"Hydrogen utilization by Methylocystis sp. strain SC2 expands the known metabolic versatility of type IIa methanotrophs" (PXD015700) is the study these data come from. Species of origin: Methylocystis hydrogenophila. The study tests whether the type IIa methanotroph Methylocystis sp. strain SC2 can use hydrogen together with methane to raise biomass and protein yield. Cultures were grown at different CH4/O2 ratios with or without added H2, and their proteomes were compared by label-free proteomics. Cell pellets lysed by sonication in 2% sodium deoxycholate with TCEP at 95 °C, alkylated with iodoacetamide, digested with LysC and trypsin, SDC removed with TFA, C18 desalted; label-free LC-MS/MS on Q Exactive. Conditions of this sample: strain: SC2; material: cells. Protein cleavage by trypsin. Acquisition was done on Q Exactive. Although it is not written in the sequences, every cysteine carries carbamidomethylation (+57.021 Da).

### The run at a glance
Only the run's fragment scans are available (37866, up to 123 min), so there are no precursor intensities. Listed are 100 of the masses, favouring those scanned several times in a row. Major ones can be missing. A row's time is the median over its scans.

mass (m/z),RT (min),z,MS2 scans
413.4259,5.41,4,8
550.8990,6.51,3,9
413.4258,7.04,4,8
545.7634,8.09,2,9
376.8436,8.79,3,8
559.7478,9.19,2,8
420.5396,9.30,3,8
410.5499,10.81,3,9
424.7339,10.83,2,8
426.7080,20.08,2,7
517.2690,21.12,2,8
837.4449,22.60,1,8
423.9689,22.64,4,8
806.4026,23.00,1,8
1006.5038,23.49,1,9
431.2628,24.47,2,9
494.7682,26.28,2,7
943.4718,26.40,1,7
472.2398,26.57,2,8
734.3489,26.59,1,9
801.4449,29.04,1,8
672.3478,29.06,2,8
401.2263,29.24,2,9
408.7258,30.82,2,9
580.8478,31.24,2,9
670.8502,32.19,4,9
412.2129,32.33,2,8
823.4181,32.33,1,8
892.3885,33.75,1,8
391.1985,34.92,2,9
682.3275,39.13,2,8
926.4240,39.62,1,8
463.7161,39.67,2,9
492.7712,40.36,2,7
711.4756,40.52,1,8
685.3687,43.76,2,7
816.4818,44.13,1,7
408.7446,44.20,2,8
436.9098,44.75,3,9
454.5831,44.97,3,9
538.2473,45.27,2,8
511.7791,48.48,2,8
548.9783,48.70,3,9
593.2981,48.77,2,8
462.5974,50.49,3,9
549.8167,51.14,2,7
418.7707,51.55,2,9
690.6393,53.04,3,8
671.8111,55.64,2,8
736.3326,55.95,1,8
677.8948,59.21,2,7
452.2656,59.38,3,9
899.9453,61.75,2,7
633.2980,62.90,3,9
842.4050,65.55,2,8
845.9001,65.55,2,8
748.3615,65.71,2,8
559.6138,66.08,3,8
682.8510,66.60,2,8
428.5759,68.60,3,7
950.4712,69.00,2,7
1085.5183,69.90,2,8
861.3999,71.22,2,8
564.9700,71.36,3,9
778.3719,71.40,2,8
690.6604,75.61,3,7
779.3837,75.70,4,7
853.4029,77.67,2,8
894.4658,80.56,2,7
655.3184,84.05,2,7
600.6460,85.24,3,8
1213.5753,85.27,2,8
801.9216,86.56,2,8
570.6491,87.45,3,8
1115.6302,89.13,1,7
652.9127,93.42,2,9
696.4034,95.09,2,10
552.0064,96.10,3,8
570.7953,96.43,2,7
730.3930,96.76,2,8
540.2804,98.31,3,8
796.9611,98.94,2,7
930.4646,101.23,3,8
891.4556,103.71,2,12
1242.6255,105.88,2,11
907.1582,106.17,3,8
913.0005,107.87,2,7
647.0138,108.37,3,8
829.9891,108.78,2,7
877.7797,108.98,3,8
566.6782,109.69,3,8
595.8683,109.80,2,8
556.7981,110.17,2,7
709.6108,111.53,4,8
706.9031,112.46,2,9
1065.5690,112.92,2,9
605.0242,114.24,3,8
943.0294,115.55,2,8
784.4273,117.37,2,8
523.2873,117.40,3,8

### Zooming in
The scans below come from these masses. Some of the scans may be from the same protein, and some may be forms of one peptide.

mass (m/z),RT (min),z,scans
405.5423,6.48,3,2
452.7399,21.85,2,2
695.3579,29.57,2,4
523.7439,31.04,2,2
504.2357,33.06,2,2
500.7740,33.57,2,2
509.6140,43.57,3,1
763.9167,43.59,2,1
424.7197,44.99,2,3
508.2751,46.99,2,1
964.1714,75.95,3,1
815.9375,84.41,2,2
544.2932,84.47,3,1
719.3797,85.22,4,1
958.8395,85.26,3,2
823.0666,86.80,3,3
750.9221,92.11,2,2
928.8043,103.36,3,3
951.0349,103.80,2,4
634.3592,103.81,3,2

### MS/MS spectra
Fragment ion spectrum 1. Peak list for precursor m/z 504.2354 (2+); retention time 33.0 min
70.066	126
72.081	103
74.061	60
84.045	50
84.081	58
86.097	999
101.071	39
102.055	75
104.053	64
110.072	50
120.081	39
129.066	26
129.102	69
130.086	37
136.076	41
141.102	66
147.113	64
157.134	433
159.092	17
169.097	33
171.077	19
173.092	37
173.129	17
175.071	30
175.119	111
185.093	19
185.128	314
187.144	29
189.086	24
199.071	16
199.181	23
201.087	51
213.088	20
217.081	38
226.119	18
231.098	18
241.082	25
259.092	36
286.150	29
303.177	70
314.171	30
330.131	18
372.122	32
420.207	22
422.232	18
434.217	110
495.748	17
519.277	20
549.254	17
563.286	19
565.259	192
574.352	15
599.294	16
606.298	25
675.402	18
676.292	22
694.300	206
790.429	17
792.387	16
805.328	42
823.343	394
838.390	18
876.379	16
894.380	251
Annotated peaks: y_1 +R (175.119) | y_2 +Q (303.177) | y_3 +M (434.217) | y_4 +M (565.259) | y_5 +E (694.300) | y_6 +E (823.343) | y_7 +A (894.380) | b_2 +LA (185.128) | b_3 +E (314.171) | y_2-NH3 (286.150) | y_5-H2O (676.292) | y_6-H2O (805.328) | a_2 (157.134) | int AE-CO (173.092) | int AE (201.087) | int EE-CO (231.098) | int EE-H2O (241.082) | int EE (259.092) | int AEE (330.131) | imm. E-H2O (84.045) | imm. L/I (86.097) | imm. Q (101.071) | imm. E (102.055) | imm. M (104.053)
Candidate: LAEEMMQR - 99%
Protein: DNA-directed RNA polymerase subunit beta' (rpoC, A0A3G8M113, Methylocystis rosea)

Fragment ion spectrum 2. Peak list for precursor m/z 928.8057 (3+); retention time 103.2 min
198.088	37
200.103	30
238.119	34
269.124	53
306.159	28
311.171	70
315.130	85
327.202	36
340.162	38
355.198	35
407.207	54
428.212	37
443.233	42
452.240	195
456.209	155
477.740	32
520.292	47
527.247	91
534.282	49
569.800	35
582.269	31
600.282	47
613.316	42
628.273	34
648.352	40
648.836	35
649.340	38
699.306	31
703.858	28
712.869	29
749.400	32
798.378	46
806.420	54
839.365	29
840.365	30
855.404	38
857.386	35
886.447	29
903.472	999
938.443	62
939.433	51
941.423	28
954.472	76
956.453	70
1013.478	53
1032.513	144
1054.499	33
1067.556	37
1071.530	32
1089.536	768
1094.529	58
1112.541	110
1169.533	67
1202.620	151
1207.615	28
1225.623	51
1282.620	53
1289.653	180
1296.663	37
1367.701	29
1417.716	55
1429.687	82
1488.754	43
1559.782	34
Annotated peaks: y_2 +MR (306.159) | y_3 +T (407.207) | y_4 +L (520.292) | y_5 +Q (648.352) | y_6 +T (749.400) | y_7 +G (806.420) | y_8 +P (903.472) | y_8^2 (452.240) | y_9 +E (1032.513) | y_10 +G (1089.536) | y_11 +I (1202.620) | y_12 +S (1289.653) | y_13 +Q (1417.716) | y_14 +A (1488.754) | y_15 +A (1559.782) | b_4 (355.198) | b_6 +NM (600.282) | b_9 +GEA (857.386) | b_10 +V (956.453) | b_11 +G (1013.478) | b_12 +V (1112.541) | b_13 +I (1225.623) | b_14 +A (1296.663) | b_15 +A (1367.701) | y_8-NH3 (886.447) | y_8-H2O^2 (443.233) | y_10-H2O (1071.530) | b_3-H2O (238.119) | b_6-H2O (582.269) | b_9-H2O (839.365) | b_9-NH3 (840.365) | b_10-H2O (938.443) | b_10-NH3 (939.433) | b_12-H2O (1094.529) | b_13-H2O (1207.615) | a_4 (327.202) | int AQ (200.103) | int PVN (311.171) | int PVNMGE (628.273)
Candidate: GTPVNMGEAVGVIAAQSIGEPGTQLTMR - 99%
Protein: DNA-directed RNA polymerase subunit beta' (rpoC, A0A3G8M113, Methylocystis rosea)

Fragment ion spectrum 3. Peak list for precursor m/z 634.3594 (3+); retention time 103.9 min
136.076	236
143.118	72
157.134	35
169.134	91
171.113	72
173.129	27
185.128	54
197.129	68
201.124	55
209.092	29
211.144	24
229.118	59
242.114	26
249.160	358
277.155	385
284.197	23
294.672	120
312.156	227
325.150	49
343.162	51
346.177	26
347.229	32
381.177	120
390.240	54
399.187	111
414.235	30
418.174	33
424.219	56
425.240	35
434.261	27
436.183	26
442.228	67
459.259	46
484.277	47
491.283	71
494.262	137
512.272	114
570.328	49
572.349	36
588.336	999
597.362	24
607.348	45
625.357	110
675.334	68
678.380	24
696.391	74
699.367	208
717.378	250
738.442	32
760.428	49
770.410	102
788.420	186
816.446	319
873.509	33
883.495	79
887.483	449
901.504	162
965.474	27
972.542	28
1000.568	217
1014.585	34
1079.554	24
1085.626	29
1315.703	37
Annotated peaks: y_3 +TVK (347.229) | y_4 +S (434.261) | y_5 +G (491.283) | y_6 +P (588.336) | y_6^2 (294.672) | y_7 +E (717.378) | y_8 +V (816.446) | y_9 +A (887.483) | y_10 +I (1000.568) | y_13 +DSI (1315.703) | b_2 +YL (277.155) | b_3 +L (390.240) | b_7 (788.420) | b_8 +I (901.504) | b_9 +I (1014.585) | b_10 +A (1085.626) | y_6-H2O (570.328) | y_7-H2O (699.367) | b_7-H2O (770.410) | b_8-H2O (883.495) | a_2 (249.160) | a_7 (760.428) | a_8 (873.509) | int AV-CO (143.118) | int IA-CO (157.134) | int PV-CO (169.134) | int AV (171.113) | int SI-CO (173.129) | int IA (185.128) | int PV (197.129) | int SI (201.124) | int LP (211.144) | int VE (229.118) | int PGS (242.114) | int IAV (284.197) | int PVD (312.156) | int PGST (343.162) | int PVDS (399.187) | int LPVD (425.240) | int PGSTV (442.228) | int PVDSI (512.272) | int PVDSII (625.357) | imm. Y (136.076)
Candidate: YLLPVDSIIAVEPGSTVK - 99%
Protein: DNA-directed RNA polymerase subunit beta' (rpoC, A0A3G8M113, Methylocystis rosea)

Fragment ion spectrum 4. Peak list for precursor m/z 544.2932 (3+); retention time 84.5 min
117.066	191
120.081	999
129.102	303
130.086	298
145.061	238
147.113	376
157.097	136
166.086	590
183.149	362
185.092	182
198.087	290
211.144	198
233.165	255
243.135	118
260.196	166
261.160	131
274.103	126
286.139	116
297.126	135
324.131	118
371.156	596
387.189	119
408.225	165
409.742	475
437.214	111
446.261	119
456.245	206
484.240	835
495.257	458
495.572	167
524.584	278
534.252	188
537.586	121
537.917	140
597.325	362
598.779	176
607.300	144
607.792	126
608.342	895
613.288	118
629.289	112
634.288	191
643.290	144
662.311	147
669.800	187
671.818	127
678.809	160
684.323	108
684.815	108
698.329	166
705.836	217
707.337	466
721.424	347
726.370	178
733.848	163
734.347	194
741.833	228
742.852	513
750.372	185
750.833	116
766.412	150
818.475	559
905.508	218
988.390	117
Annotated peaks: y_1 +K (147.113) | y_3 +NF (408.225) | y_4 +S (495.257) | y_5 +I (608.342) | y_6 +I (721.424) | y_7 +P (818.475) | y_7^2 (409.742) | y_8 +S (905.508) | b_2 +PS (185.092) | b_4 +GE (371.156) | b_5 +I (484.240) | b_6 +I (597.325) | b_7 +E (726.370) | y_1-H2O (129.102) | y_1-NH3 (130.086) | a_2 (157.097) | a_5 (456.245) | int SG-CO (117.066) | int SG (145.061) | int PI-CO (183.149) | int PI (211.144) | int EI (243.135) | int SGE (274.103) | int SGEI (387.189) | imm. F (120.081)
Candidate: PSGEIIESPIISNFK - 99%
Protein: DNA-directed RNA polymerase subunit beta' (rpoC, A0A3G8M113, Methylocystis rosea)

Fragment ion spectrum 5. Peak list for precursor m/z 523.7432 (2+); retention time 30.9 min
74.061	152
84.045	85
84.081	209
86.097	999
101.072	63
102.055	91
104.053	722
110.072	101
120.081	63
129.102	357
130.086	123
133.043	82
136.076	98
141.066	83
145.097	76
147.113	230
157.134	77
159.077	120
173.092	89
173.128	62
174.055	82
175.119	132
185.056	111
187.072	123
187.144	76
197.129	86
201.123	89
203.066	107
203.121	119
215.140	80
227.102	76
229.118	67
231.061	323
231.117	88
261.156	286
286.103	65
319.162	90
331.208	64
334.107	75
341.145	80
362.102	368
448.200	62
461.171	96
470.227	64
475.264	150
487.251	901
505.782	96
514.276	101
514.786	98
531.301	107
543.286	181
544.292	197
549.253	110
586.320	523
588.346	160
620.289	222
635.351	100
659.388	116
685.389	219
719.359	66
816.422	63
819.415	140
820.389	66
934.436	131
Annotated peaks: y_1 +K (147.113) | y_2 +N (261.156) | y_4 +PE (487.251) | y_5 +V (586.320) | y_6 +V (685.389) | y_7 +M (816.422) | b_2 +DD (231.061) | b_3 +M (362.102) | b_4 +V (461.171) | y_1-H2O (129.102) | y_1-NH3 (130.086) | y_4-NH3 (470.227) | a_2 (203.066) | a_3 (334.107) | int PEN (341.145) | imm. E-H2O (84.045) | imm. K-NH3 (84.081) | imm. E (102.055) | imm. M (104.053)
Candidate: DDMVVPENK - 99%
Protein: DNA-directed RNA polymerase subunit beta' (rpoC, A0A3G8M113, Methylocystis rosea)

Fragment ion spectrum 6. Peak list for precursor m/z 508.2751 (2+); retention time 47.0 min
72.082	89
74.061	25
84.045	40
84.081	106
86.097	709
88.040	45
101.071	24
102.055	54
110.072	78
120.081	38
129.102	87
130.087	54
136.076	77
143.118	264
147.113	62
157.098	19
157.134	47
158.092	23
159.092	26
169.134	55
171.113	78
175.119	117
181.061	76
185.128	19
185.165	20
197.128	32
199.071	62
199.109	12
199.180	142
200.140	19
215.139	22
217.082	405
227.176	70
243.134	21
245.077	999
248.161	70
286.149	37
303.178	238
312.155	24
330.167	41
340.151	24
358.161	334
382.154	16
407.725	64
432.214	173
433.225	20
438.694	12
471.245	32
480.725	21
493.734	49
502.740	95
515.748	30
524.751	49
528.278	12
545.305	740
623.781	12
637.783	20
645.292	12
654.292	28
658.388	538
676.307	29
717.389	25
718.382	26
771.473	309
Annotated peaks: y_1 +R (175.119) | y_2 +Q (303.178) | y_4 +IE (545.305) | y_5 +I (658.388) | y_6 +L (771.473) | b_2 +DE (245.077) | b_3 +L (358.161) | b_4 +I (471.245) | y_1-NH3 (158.092) | y_2-NH3 (286.149) | y_4-NH3 (528.278) | b_3-H2O (340.151) | a_1 (88.040) | a_2 (217.082) | a_3 (330.167) | int LI-CO (199.180) | int EL-CO (215.139) | int LI (227.176) | int EL (243.134) | imm. E-H2O (84.045) | imm. L/I (86.097) | imm. Q (101.071) | imm. E (102.055)
Candidate: DELIIEQR - 99%
Protein: DNA-directed RNA polymerase subunit beta' (rpoC, A0A3G8M113, Methylocystis rosea)

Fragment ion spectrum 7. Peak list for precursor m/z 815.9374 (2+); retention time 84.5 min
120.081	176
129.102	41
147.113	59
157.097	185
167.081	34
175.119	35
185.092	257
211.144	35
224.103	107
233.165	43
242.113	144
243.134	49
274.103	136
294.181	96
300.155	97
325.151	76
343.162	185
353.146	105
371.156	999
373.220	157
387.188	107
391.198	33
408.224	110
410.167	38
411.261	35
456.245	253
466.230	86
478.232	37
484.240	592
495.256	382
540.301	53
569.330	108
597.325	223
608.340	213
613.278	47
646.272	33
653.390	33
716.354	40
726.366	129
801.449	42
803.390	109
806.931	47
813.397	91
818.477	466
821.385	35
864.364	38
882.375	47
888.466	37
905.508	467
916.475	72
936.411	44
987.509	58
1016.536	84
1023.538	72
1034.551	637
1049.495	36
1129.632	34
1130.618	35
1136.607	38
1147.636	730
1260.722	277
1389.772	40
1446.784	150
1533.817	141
Same neutral mass as scan 4, at another charge and at about the same time. The peaks in common include that scan's b_6, b_7, y_1, y_3, y_4, y_5, y_7 and y_8.
Annotated peaks: y_1 +K (147.113) | y_2 +F (294.181) | y_3 +N (408.224) | y_4 +S (495.256) | y_5 +I (608.340) | y_7 +PI (818.477) | y_8 +S (905.508) | y_9 +E (1034.551) | y_10 +I (1147.636) | y_11 +I (1260.722) | y_12 +E (1389.772) | y_13 +G (1446.784) | y_14 +S (1533.817) | b_2 +PS (185.092) | b_3 +G (242.113) | b_4 +E (371.156) | b_5 +I (484.240) | b_6 +I (597.325) | b_7 +E (726.366) | b_8 +S (813.397) | b_10 +PI (1023.538) | y_1-H2O (129.102) | y_3-NH3 (391.198) | y_4-NH3 (478.232) | y_7-NH3 (801.449) | y_9-H2O (1016.536) | y_10-H2O (1129.632) | y_10-NH3 (1130.618) | b_2-H2O (167.081) | b_3-H2O (224.103) | b_4-H2O (353.146) | b_5-H2O (466.230) | a_2 (157.097) | a_4 (343.162) | a_5 (456.245) | a_6 (569.330) | prec-H2O^2 (806.931) | int PI (211.144) | int EI (243.134) | int SGE (274.103) | int GEI (300.155) | int SGEI (387.188) | int SPII (411.261) | imm. F (120.081)
Candidate: PSGEIIESPIISNFK - 99%
Protein: DNA-directed RNA polymerase subunit beta' (rpoC, A0A3G8M113, Methylocystis rosea)

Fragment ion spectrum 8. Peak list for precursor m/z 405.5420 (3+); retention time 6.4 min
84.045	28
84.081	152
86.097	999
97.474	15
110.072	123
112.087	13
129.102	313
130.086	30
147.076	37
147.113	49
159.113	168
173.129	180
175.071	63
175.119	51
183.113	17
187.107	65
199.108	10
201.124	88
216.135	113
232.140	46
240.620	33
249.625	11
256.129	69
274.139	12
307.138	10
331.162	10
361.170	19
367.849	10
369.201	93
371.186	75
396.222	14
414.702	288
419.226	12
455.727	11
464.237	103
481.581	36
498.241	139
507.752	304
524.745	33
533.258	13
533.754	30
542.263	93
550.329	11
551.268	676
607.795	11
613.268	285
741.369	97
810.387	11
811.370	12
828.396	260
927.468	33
Annotated peaks: y_1 +R (175.119) | y_2 +G (232.140) | y_3 +H (369.201) | y_4 +E (498.241) | y_4^2 (249.625) | y_5 +D (613.268) | y_5^2 (307.138) | y_6 +K (741.369) | y_6^2 (371.186) | y_7 +S (828.396) | y_7^2 (414.702) | y_8 +V (927.468) | y_8^2 (464.237) | y_9^2 +S (507.752) | y_10^2 +S (551.268) | y_10^3 (367.849) | b_2 +IS (201.124) | y_4-H2O^2 (240.620) | y_7-H2O (810.387) | y_7-NH3 (811.370) | y_8-NH3^2 (455.727) | y_10-H2O^2 (542.263) | b_2-H2O (183.113) | a_2 (173.129) | int SS-CO (147.076) | int SV-CO (159.113) | int SS (175.071) | int SV (187.107) | int SK (216.135) | int SSV-H2O (256.129) | int SSV (274.139) | int SKD (331.162) | int SSVS (361.170) | imm. E-H2O (84.045) | imm. K-NH3 (84.081) | imm. L/I (86.097) | imm. H (110.072) | imm. R-NH3 (112.087)
Candidate: ISSVSKDEHGR - 99%
Protein: DNA-directed RNA polymerase subunit beta' (rpoC, A0A3G8M113, Methylocystis rosea)

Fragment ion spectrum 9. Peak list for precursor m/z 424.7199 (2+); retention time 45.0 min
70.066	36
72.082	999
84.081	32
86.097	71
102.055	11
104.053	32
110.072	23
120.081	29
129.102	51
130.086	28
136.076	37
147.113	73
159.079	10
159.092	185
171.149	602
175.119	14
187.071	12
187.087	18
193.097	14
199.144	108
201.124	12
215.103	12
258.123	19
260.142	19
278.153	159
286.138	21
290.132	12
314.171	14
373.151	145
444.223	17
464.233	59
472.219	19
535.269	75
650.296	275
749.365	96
Annotated peaks: y_1 +K (147.113) | y_2 +M (278.153) | y_3 +W (464.233) | y_4 +A (535.269) | y_5 +D (650.296) | y_6 +V (749.365) | b_2 +VV (199.144) | b_3 +D (314.171) | y_1-H2O (129.102) | y_1-NH3 (130.086) | y_2-H2O (260.142) | a_2 (171.149) | int DA (187.071) | int VD (215.103) | int AW (258.123) | int VDA (286.138) | int DAW (373.151) | int VDAW (472.219) | imm. V (72.082) | imm. K-NH3 (84.081) | imm. M (104.053) | imm. W (159.092)
Candidate: VVDAWMK - 99%
Protein: DNA-directed RNA polymerase subunit beta' (rpoC, A0A3G8M113, Methylocystis rosea)

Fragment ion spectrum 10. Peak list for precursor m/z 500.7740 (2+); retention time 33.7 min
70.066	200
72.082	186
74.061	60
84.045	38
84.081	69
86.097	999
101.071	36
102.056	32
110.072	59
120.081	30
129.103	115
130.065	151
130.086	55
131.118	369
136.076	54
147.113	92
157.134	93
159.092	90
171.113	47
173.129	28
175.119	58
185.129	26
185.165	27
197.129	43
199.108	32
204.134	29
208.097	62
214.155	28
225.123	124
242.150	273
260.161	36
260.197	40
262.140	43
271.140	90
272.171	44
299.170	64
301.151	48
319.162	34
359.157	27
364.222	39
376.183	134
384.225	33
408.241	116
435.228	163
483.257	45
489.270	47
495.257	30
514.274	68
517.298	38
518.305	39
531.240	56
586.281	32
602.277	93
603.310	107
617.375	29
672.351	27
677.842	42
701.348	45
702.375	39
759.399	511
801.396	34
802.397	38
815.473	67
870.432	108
Annotated peaks: y_1 +K (147.113) | y_2 +D (262.140) | y_3 +N (376.183) | y_4 +I (489.270) | y_5 +N (603.310) | y_6 +V (702.375) | y_7 +G (759.399) | b_2 +LQ (242.150) | b_3 +G (299.170) | y_1-H2O (129.103) | y_1-NH3 (130.086) | y_3-NH3 (359.157) | y_5-NH3 (586.281) | y_8-NH3 (870.432) | y_8-H2O^2 (435.228) | b_2-NH3 (225.123) | b_5-NH3 (495.257) | a_2 (214.155) | int GVN (271.140) | int GVNI (384.225) | imm. V (72.082) | imm. Q-NH3 (84.045) | imm. K-NH3 (84.081) | imm. L/I (86.097) | imm. Q (101.071)
Candidate: LQGVNINDK - 99%
Protein: DNA-directed RNA polymerase subunit beta' (rpoC, A0A3G8M113, Methylocystis rosea)

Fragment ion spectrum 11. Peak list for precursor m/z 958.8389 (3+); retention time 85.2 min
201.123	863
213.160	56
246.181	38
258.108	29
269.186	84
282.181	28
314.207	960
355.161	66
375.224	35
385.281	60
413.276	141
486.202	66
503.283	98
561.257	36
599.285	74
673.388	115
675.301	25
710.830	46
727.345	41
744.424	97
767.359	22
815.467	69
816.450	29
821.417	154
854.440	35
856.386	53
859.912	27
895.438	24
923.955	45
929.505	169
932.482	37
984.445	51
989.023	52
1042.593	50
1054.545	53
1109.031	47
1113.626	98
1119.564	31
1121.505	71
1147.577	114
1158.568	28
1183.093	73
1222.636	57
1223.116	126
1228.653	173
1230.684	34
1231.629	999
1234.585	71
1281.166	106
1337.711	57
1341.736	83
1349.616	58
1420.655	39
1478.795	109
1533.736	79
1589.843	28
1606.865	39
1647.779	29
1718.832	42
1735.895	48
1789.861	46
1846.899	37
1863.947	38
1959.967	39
Annotated peaks: y_2 +VK (246.181) | y_3 +E (375.224) | y_4 +Q (503.283) | y_6 +GI (673.388) | y_7 +A (744.424) | y_8 +A (815.467) | y_9 +N (929.505) | y_10 +I (1042.593) | y_11 +A (1113.626) | y_12 +D (1228.653) | y_13 +I (1341.736) | y_14 +H (1478.795) | y_15 +Q (1606.865) | y_16 +E (1735.895) | y_17 +Q (1863.947) | y_17^2 (932.482) | y_18^2 +I (989.023) | y_19^2 +M (1054.545) | y_21^2 +GE (1147.577) | y_22^2 +A (1183.093) | y_23^2 +P (1231.629) | y_24^2 +V (1281.166) | y_24^3 (854.440) | b_2 +TV (201.123) | b_3 +I (314.207) | b_4 +V (413.276) | y_23-NH3^2 (1223.116) | a_4 (385.281) | int VI (213.160) | int QE (258.108) | int PAGE (355.161) | int PAGEM (486.202) | int PAGEMI (599.285)
Candidate: TVIVPAGEMIQEQHIDAINAAGIQEVK - 99%
Protein: DNA-directed RNA polymerase subunit beta' (rpoC, A0A3G8M113, Methylocystis rosea)

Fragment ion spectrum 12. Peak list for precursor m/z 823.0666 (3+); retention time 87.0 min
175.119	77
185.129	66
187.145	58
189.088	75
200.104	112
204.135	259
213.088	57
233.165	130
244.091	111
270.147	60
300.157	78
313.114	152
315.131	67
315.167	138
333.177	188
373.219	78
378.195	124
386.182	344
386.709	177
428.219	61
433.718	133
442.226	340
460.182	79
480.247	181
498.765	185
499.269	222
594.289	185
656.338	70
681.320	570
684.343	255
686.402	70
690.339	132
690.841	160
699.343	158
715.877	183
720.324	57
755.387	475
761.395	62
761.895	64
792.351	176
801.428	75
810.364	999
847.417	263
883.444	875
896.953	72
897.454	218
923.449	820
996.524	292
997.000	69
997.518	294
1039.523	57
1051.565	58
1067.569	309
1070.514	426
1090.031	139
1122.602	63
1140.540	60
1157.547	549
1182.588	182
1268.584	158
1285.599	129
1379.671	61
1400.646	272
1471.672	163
Annotated peaks: y_2 +GK (204.135) | y_3 +E (333.177) | y_4 +F (480.247) | y_5 +N (594.289) | y_6 +S (681.320) | y_7 +E (810.364) | y_8 +I (923.449) | y_9 +F (1070.514) | y_10 +S (1157.547) | y_11 +Q (1285.599) | y_12 +D (1400.646) | y_13 +A (1471.672) | b_3 +TFH (386.182) | b_4 +I (499.269) | b_7 +GGA (684.343) | b_8 +A (755.387) | b_8^2 (378.195) | b_9 +Q (883.444) | b_9^2 (442.226) | b_10 +L (996.524) | b_10^2 (498.765) | b_11 +A (1067.569) | b_12 +D (1182.588) | b_14^2 +QS (699.343) | y_3-H2O (315.167) | y_7-H2O (792.351) | y_11-NH3 (1268.584) | b_9-NH3^2 (433.718) | b_14-H2O (1379.671) | b_14-H2O^2 (690.339) | b_14-NH3^2 (690.841) | int LA (185.129) | int AQ (200.104) | int DQ (244.091) | int LAD (300.157) | int ADQ (315.131) | b_10 iso1 (997.518)
Candidate: TFHIGGAAQLADQSFIESNFEGK - 99%
Protein: DNA-directed RNA polymerase subunit beta' (rpoC, A0A3G8M113, Methylocystis rosea)

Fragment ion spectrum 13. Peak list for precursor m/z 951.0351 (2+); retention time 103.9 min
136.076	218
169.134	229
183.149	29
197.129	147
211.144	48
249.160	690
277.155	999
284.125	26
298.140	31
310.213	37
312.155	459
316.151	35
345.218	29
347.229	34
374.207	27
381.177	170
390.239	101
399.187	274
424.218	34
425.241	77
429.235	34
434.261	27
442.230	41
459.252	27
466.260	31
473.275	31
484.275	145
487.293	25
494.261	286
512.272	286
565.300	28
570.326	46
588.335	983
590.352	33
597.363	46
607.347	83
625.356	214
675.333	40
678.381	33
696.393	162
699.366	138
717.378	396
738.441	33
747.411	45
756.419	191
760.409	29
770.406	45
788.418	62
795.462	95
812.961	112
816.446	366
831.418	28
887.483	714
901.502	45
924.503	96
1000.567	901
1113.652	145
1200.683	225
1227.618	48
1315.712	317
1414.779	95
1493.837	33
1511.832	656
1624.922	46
The same neutral mass as scan 3, at another charge and at about the same time. Recurring here: scan 3's y_3, y_4, y_6, y_7, y_8, y_9, y_10 and y_13.
Annotated peaks: y_3 +TVK (347.229) | y_4 +S (434.261) | y_6 +PG (588.335) | y_7 +E (717.378) | y_8 +V (816.446) | y_9 +A (887.483) | y_10 +I (1000.567) | y_11 +I (1113.652) | y_12 +S (1200.683) | y_13 +D (1315.712) | y_14 +V (1414.779) | y_15 +P (1511.832) | y_15^2 (756.419) | y_16 +L (1624.922) | y_16^2 (812.961) | b_2 +YL (277.155) | b_3 +L (390.239) | b_4 +P (487.293) | b_7 +VDS (788.418) | b_8 +I (901.502) | y_5-H2O (473.275) | y_6-H2O (570.326) | y_7-H2O (699.366) | y_15-H2O^2 (747.411) | b_7-H2O (770.406) | a_2 (249.160) | int PV-CO (169.134) | int LP-CO (183.149) | int PV (197.129) | int LP (211.144) | int EPG (284.125) | int DSI-H2O (298.140) | int LPV (310.213) | int PVD (312.155) | int DSI (316.151) | int PVDS (399.187) | int LPVD (425.241) | int DSII (429.235) | int PGSTV (442.230) | int PVDSI (512.272) | int PVDSII (625.356) | imm. Y (136.076)
Candidate: YLLPVDSIIAVEPGSTVK - 99%
Protein: DNA-directed RNA polymerase subunit beta' (rpoC, A0A3G8M113, Methylocystis rosea)

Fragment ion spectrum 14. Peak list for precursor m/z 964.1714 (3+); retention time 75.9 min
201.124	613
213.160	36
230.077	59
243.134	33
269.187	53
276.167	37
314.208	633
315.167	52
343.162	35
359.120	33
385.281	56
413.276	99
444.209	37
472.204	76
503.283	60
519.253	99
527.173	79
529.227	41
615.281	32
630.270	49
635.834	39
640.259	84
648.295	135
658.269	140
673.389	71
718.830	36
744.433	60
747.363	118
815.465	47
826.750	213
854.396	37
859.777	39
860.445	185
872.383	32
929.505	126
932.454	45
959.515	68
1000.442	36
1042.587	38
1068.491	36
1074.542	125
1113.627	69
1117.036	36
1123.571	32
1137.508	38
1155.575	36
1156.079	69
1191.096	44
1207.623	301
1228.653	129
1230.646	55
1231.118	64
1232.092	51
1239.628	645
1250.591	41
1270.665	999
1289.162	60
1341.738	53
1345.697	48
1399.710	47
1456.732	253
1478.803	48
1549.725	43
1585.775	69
Relative to scan 11, this peptide measures about 16.00 Da heavier. Shared peaks include that scan's y_6, y_8, y_9, y_10, y_11, y_12, y_13 and y_14. Shifted by that mass, divided by the ion's charge: scan 11's y_21^2 to 1155.575, y_22^2 to 1191.096, y_23^2 to 1239.628, y_24^2 to 1289.162, y_24^3 to 859.777.
Annotated peaks: y_4 (503.283) | y_6 +GI (673.389) | y_8 +AA (815.465) | y_9 +N (929.505) | y_10 +I (1042.587) | y_11 +A (1113.627) | y_12 +D (1228.653) | y_13 +I (1341.738) | y_14 +H (1478.803) | y_21^2 (1155.575) | y_22^2 +A (1191.096) | y_23^2 +P (1239.628) | y_24^2 +V (1289.162) | y_24^3 (859.777) | y_25^2 +I (1345.697) | b_2 +TV (201.124) | b_3 +I (314.208) | b_4 +V (413.276) | y_21-CH4SO^2 (1123.571) | y_23-CH4SO^2 (1207.623) | y_23-NH3^2 (1231.118) | a_4 (385.281) | int VI (213.160) | int PAGEM[+15.9949]I (615.281) | y_21^2 iso1 (1156.079)
Candidate: TVIVPAGEM[+15.9949]IQEQHIDAINAAGIQEVK - 99%
Protein: DNA-directed RNA polymerase subunit beta' (rpoC, A0A3G8M113, Methylocystis rosea)

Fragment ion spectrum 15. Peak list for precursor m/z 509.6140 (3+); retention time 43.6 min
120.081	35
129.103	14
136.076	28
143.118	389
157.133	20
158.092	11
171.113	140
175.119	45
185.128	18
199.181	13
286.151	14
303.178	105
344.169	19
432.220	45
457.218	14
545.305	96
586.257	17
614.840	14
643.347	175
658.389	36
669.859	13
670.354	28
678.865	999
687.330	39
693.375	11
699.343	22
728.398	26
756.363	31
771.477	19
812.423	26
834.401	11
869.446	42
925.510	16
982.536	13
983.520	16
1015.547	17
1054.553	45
Relative to scan 6, the neutral mass is about 511.28 Da heavier. Recurring here: that scan's y_1, y_2, y_4, y_5 and y_6. Shifted by that mass: that scan's b_2 to 756.363 (b_8 here), b_3 to 869.446 (b_9 here), b_4 to 982.536 (b_10 here).
Annotated peaks: y_1 +R (175.119) | y_2 +Q (303.178) | y_3 +E (432.220) | y_4 +I (545.305) | y_5 +I (658.389) | y_6 +L (771.477) | y_8 +DE (1015.547) | y_10^2 +GR (614.840) | y_11^2 +G (643.347) | y_12^2 +A (678.865) | y_13^2 +V (728.398) | b_2 +AV (171.113) | b_8 (756.363) | b_9 +L (869.446) | b_10 +I (982.536) | y_1-NH3 (158.092) | y_2-NH3 (286.151) | y_12-H2O^2 (669.859) | y_12-NH3^2 (670.354) | a_2 (143.118)
Candidate: AVAGGRDELIIEQR - 99%
Protein: DNA-directed RNA polymerase subunit beta' (rpoC, A0A3G8M113, Methylocystis rosea)

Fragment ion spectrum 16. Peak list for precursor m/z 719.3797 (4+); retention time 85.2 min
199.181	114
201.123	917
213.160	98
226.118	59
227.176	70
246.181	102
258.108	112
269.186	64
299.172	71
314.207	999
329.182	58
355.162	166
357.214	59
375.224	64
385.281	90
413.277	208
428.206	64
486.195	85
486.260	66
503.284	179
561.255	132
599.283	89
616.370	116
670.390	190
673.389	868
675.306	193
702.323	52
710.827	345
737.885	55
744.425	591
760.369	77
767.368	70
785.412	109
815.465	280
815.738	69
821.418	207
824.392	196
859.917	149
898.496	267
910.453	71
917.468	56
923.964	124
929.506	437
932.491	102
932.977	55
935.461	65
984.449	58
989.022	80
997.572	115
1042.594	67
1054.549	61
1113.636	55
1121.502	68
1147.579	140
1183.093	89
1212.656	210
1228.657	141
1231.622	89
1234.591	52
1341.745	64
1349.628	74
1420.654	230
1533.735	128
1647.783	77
The same neutral mass as scan 11, at another charge and at about the same time. Shared peaks include that scan's y_12, y_13, y_17^2, y_18^2, y_19^2, y_21^2, y_22^2 and y_23^2.
Annotated peaks: y_2 +VK (246.181) | y_3 +E (375.224) | y_4 +Q (503.284) | y_5 +I (616.370) | y_6 +G (673.389) | y_7 +A (744.425) | y_8 +A (815.465) | y_9 +N (929.506) | y_10 +I (1042.594) | y_11 +A (1113.636) | y_12 +D (1228.657) | y_13 +I (1341.745) | y_17^2 (932.491) | y_18^2 +I (989.022) | y_19^2 +M (1054.549) | y_21^2 +GE (1147.579) | y_22^2 +A (1183.093) | y_23^2 +P (1231.622) | y_23^3 (821.418) | b_2 +TV (201.123) | b_3 +I (314.207) | b_4 +V (413.277) | y_3-H2O (357.214) | y_4-NH3 (486.260) | y_17-NH3^2 (923.964) | a_4 (385.281) | int VI (213.160) | int PAG (226.118) | int QE (258.108) | int AIN (299.172) | int PAGE (355.162) | int PAGEMI (599.283)
Candidate: TVIVPAGEMIQEQHIDAINAAGIQEVK - 99%
Protein: DNA-directed RNA polymerase subunit beta' (rpoC, A0A3G8M113, Methylocystis rosea)

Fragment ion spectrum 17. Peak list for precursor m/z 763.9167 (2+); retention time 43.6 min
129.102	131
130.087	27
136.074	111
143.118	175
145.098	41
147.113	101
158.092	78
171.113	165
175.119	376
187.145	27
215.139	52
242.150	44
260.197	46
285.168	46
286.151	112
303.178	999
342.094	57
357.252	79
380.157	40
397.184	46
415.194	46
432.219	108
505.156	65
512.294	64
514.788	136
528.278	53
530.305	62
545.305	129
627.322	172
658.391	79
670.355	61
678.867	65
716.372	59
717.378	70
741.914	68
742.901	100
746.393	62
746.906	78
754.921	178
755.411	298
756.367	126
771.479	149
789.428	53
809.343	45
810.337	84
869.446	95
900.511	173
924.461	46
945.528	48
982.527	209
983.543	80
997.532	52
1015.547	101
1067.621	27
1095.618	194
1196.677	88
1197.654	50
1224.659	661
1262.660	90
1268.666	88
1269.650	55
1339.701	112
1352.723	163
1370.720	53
The same neutral mass as scan 15, in a different charge state and at about the same time. Recurring here: that scan's y_1, y_2, y_3, y_4, y_5, y_6, y_8 and y_12^2.
Annotated peaks: y_1 +R (175.119) | y_2 +Q (303.178) | y_3 +E (432.219) | y_4 +I (545.305) | y_5 +I (658.391) | y_6 +L (771.479) | y_7 +E (900.511) | y_8 +D (1015.547) | y_12^2 (678.867) | b_2 +AV (171.113) | b_3 +A (242.150) | b_6 +GGR (512.294) | b_7 +D (627.322) | b_8 +E (756.367) | b_9 +L (869.446) | b_10 +I (982.527) | b_11 +I (1095.618) | b_12 +E (1224.659) | b_13 +Q (1352.723) | y_1-NH3 (158.092) | y_2-H2O (285.168) | y_2-NH3 (286.151) | y_3-NH3 (415.194) | y_4-NH3 (528.278) | y_8-H2O (997.532) | y_11-NH3 (1268.666) | y_12-NH3 (1339.701) | y_12-NH3^2 (670.355) | a_2 (143.118) | a_11 (1067.621) | prec-H2O^2 (754.921) | prec-NH3^2 (755.411)
Candidate: AVAGGRDELIIEQR - 99%
Protein: DNA-directed RNA polymerase subunit beta' (rpoC, A0A3G8M113, Methylocystis rosea)

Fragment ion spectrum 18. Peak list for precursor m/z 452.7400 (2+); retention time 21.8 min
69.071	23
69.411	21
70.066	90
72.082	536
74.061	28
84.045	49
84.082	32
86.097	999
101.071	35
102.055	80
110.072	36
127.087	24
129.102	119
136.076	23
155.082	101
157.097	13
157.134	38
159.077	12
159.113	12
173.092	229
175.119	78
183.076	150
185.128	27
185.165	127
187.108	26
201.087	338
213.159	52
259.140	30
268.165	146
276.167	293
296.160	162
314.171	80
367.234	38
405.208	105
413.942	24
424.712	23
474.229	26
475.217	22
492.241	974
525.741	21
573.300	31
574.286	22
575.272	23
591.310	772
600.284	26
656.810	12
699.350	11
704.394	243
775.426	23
Annotated peaks: y_1 +R (175.119) | y_2 +T (276.167) | y_3 +E (405.208) | y_4 +S (492.241) | y_5 +V (591.310) | y_5^2 (296.160) | y_6 +I (704.394) | y_7 +A (775.426) | b_2 +EA (201.087) | b_3 +I (314.171) | y_2-NH3 (259.140) | y_4-H2O (474.229) | y_4-NH3 (475.217) | y_5-H2O (573.300) | y_5-NH3 (574.286) | b_2-H2O (183.076) | a_1 (102.055) | a_2 (173.092) | int AI-CO (157.134) | int VS-CO (159.113) | int AI (185.128) | int IV-CO (185.165) | int VS (187.108) | int IV (213.159) | imm. V (72.082) | imm. T (74.061) | imm. E-H2O (84.045) | imm. L/I (86.097)
Candidate: EAIVSETR - 99%
Protein: DNA-directed RNA polymerase subunit beta' (rpoC, A0A3G8M113, Methylocystis rosea)

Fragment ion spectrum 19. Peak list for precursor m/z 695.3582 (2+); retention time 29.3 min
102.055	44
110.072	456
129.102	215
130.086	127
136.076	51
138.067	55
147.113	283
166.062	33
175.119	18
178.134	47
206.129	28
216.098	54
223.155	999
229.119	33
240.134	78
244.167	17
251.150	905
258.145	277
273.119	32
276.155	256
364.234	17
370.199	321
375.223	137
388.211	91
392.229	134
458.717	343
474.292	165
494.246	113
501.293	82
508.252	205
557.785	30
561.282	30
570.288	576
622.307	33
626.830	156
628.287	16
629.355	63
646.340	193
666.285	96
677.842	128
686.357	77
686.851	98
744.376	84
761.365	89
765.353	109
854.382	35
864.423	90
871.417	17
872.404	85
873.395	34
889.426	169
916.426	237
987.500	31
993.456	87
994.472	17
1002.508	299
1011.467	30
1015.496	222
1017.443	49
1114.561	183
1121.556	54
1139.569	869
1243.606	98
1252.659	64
Annotated peaks: y_1 +K (147.113) | y_2 +E (276.155) | y_3 +V (375.223) | y_4 +V (474.292) | y_6 +GD (646.340) | y_7 +D (761.365) | y_8 +Q (889.426) | y_9 +L (1002.508) | y_10 +H (1139.569) | y_10^2 (570.288) | y_11 +I (1252.659) | y_11^2 (626.830) | b_2 +HI (251.150) | b_3 +H (388.211) | b_4 +L (501.293) | b_5 +Q (629.355) | b_6 +D (744.376) | b_8 +GD (916.426) | b_8^2 (458.717) | b_9 +V (1015.496) | b_9^2 (508.252) | b_10 +V (1114.561) | b_10^2 (557.785) | b_11 +E (1243.606) | b_11^2 (622.307) | y_1-H2O (129.102) | y_1-NH3 (130.086) | y_2-H2O (258.145) | y_8-H2O (871.417) | y_8-NH3 (872.404) | y_10-H2O (1121.556) | y_10-H2O^2 (561.282) | b_3-H2O (370.199) | a_2 (223.155) | a_9 (987.500) | prec-H2O^2 (686.357) | prec-NH3^2 (686.851) | int VE (229.119) | int IHL (364.234) | imm. E (102.055) | imm. H (110.072)
Candidate: HIHLQDGDVVEK - 99%
Protein: DNA-directed RNA polymerase subunit beta' (rpoC, A0A3G8M113, Methylocystis rosea)

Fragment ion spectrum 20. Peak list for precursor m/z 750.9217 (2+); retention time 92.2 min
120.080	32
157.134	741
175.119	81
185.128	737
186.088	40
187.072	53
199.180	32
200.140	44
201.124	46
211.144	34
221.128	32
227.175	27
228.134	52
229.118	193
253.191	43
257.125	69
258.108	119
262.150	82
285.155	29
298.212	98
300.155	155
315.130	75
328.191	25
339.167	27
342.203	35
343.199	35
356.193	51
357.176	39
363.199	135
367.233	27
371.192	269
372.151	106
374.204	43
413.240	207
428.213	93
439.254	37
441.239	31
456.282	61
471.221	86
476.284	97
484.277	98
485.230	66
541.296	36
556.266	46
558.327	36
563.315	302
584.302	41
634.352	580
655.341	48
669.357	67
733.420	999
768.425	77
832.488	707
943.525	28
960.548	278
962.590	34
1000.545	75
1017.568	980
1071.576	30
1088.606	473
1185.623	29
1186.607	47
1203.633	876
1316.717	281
Annotated peaks: y_1 +R (175.119) | y_2 +S (262.150) | y_3 +T (363.199) | y_4 +L (476.284) | y_5 +S (563.315) | y_6 +A (634.352) | y_7 +V (733.420) | y_8 +V (832.488) | y_9 +Q (960.548) | y_10 +G (1017.568) | y_11 +A (1088.606) | y_12 +D (1203.633) | y_13 +I (1316.717) | b_2 +AI (185.128) | b_3 +I (298.212) | b_4 +D (413.240) | b_5 +A (484.277) | b_6 +G (541.296) | b_7 +Q (669.357) | b_8 +V (768.425) | y_9-NH3 (943.525) | y_10-NH3 (1000.545) | y_11-NH3 (1071.576) | y_12-H2O (1185.623) | y_12-NH3 (1186.607) | a_2 (157.134) | a_5 (456.282) | int GQ (186.088) | int DA (187.072) | int II-CO (199.180) | int QV-CO (200.140) | int SL (201.124) | int II (227.175) | int QV (228.134) | int ID (229.118) | int AGQ (257.125) | int GQV (285.155) | int IDA (300.155) | int IID (342.203) | int AGQV (356.193) | int IDAG (357.176) | int DAGQ (372.151)
Candidate: AIIDAGQVVASLTSR - 99%
Protein: DNA-directed RNA polymerase subunit beta' (rpoC, A0A3G8M113, Methylocystis rosea)

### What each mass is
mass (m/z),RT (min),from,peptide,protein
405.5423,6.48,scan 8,ISSVSKDEHGR,rpoC
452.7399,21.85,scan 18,EAIVSETR,rpoC
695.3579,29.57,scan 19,HIHLQDGDVVEK,rpoC
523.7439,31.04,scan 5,DDMVVPENK,rpoC
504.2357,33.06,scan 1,LAEEMMQR,rpoC
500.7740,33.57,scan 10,LQGVNINDK,rpoC
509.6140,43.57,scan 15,AVAGGRDELIIEQR,rpoC
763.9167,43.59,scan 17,AVAGGRDELIIEQR,rpoC
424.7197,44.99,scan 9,VVDAWMK,rpoC
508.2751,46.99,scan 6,DELIIEQR,rpoC
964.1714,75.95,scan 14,TVIVPAGEM[+15.9949]IQEQHIDAINAAGIQEVK,rpoC
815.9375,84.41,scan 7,PSGEIIESPIISNFK,rpoC
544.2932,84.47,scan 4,PSGEIIESPIISNFK,rpoC
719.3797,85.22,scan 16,TVIVPAGEMIQEQHIDAINAAGIQEVK,rpoC
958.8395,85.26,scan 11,TVIVPAGEMIQEQHIDAINAAGIQEVK,rpoC
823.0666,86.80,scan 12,TFHIGGAAQLADQSFIESNFEGK,rpoC
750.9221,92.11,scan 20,AIIDAGQVVASLTSR,rpoC
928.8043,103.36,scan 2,GTPVNMGEAVGVIAAQSIGEPGTQLTMR,rpoC
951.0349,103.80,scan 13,YLLPVDSIIAVEPGSTVK,rpoC
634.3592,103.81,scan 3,YLLPVDSIIAVEPGSTVK,rpoC

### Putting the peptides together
- Scans 1, 2, 3, 4, 5, 6, 7, 8, 9, 10, 11, 12, 13, 14, 15, 16, 17, 18, 19 and 20: 15 peptides of DNA-directed RNA polymerase subunit beta' (rpoC, A0A3G8M113, Methylocystis rosea). These scans cover residues 643-659, 683-689, 694-712, 747-761, 821-835, 852-878, 903-953, 1093-1110, 1190-1201, 1238-1246 and 1365-1378 of its 1393 residues.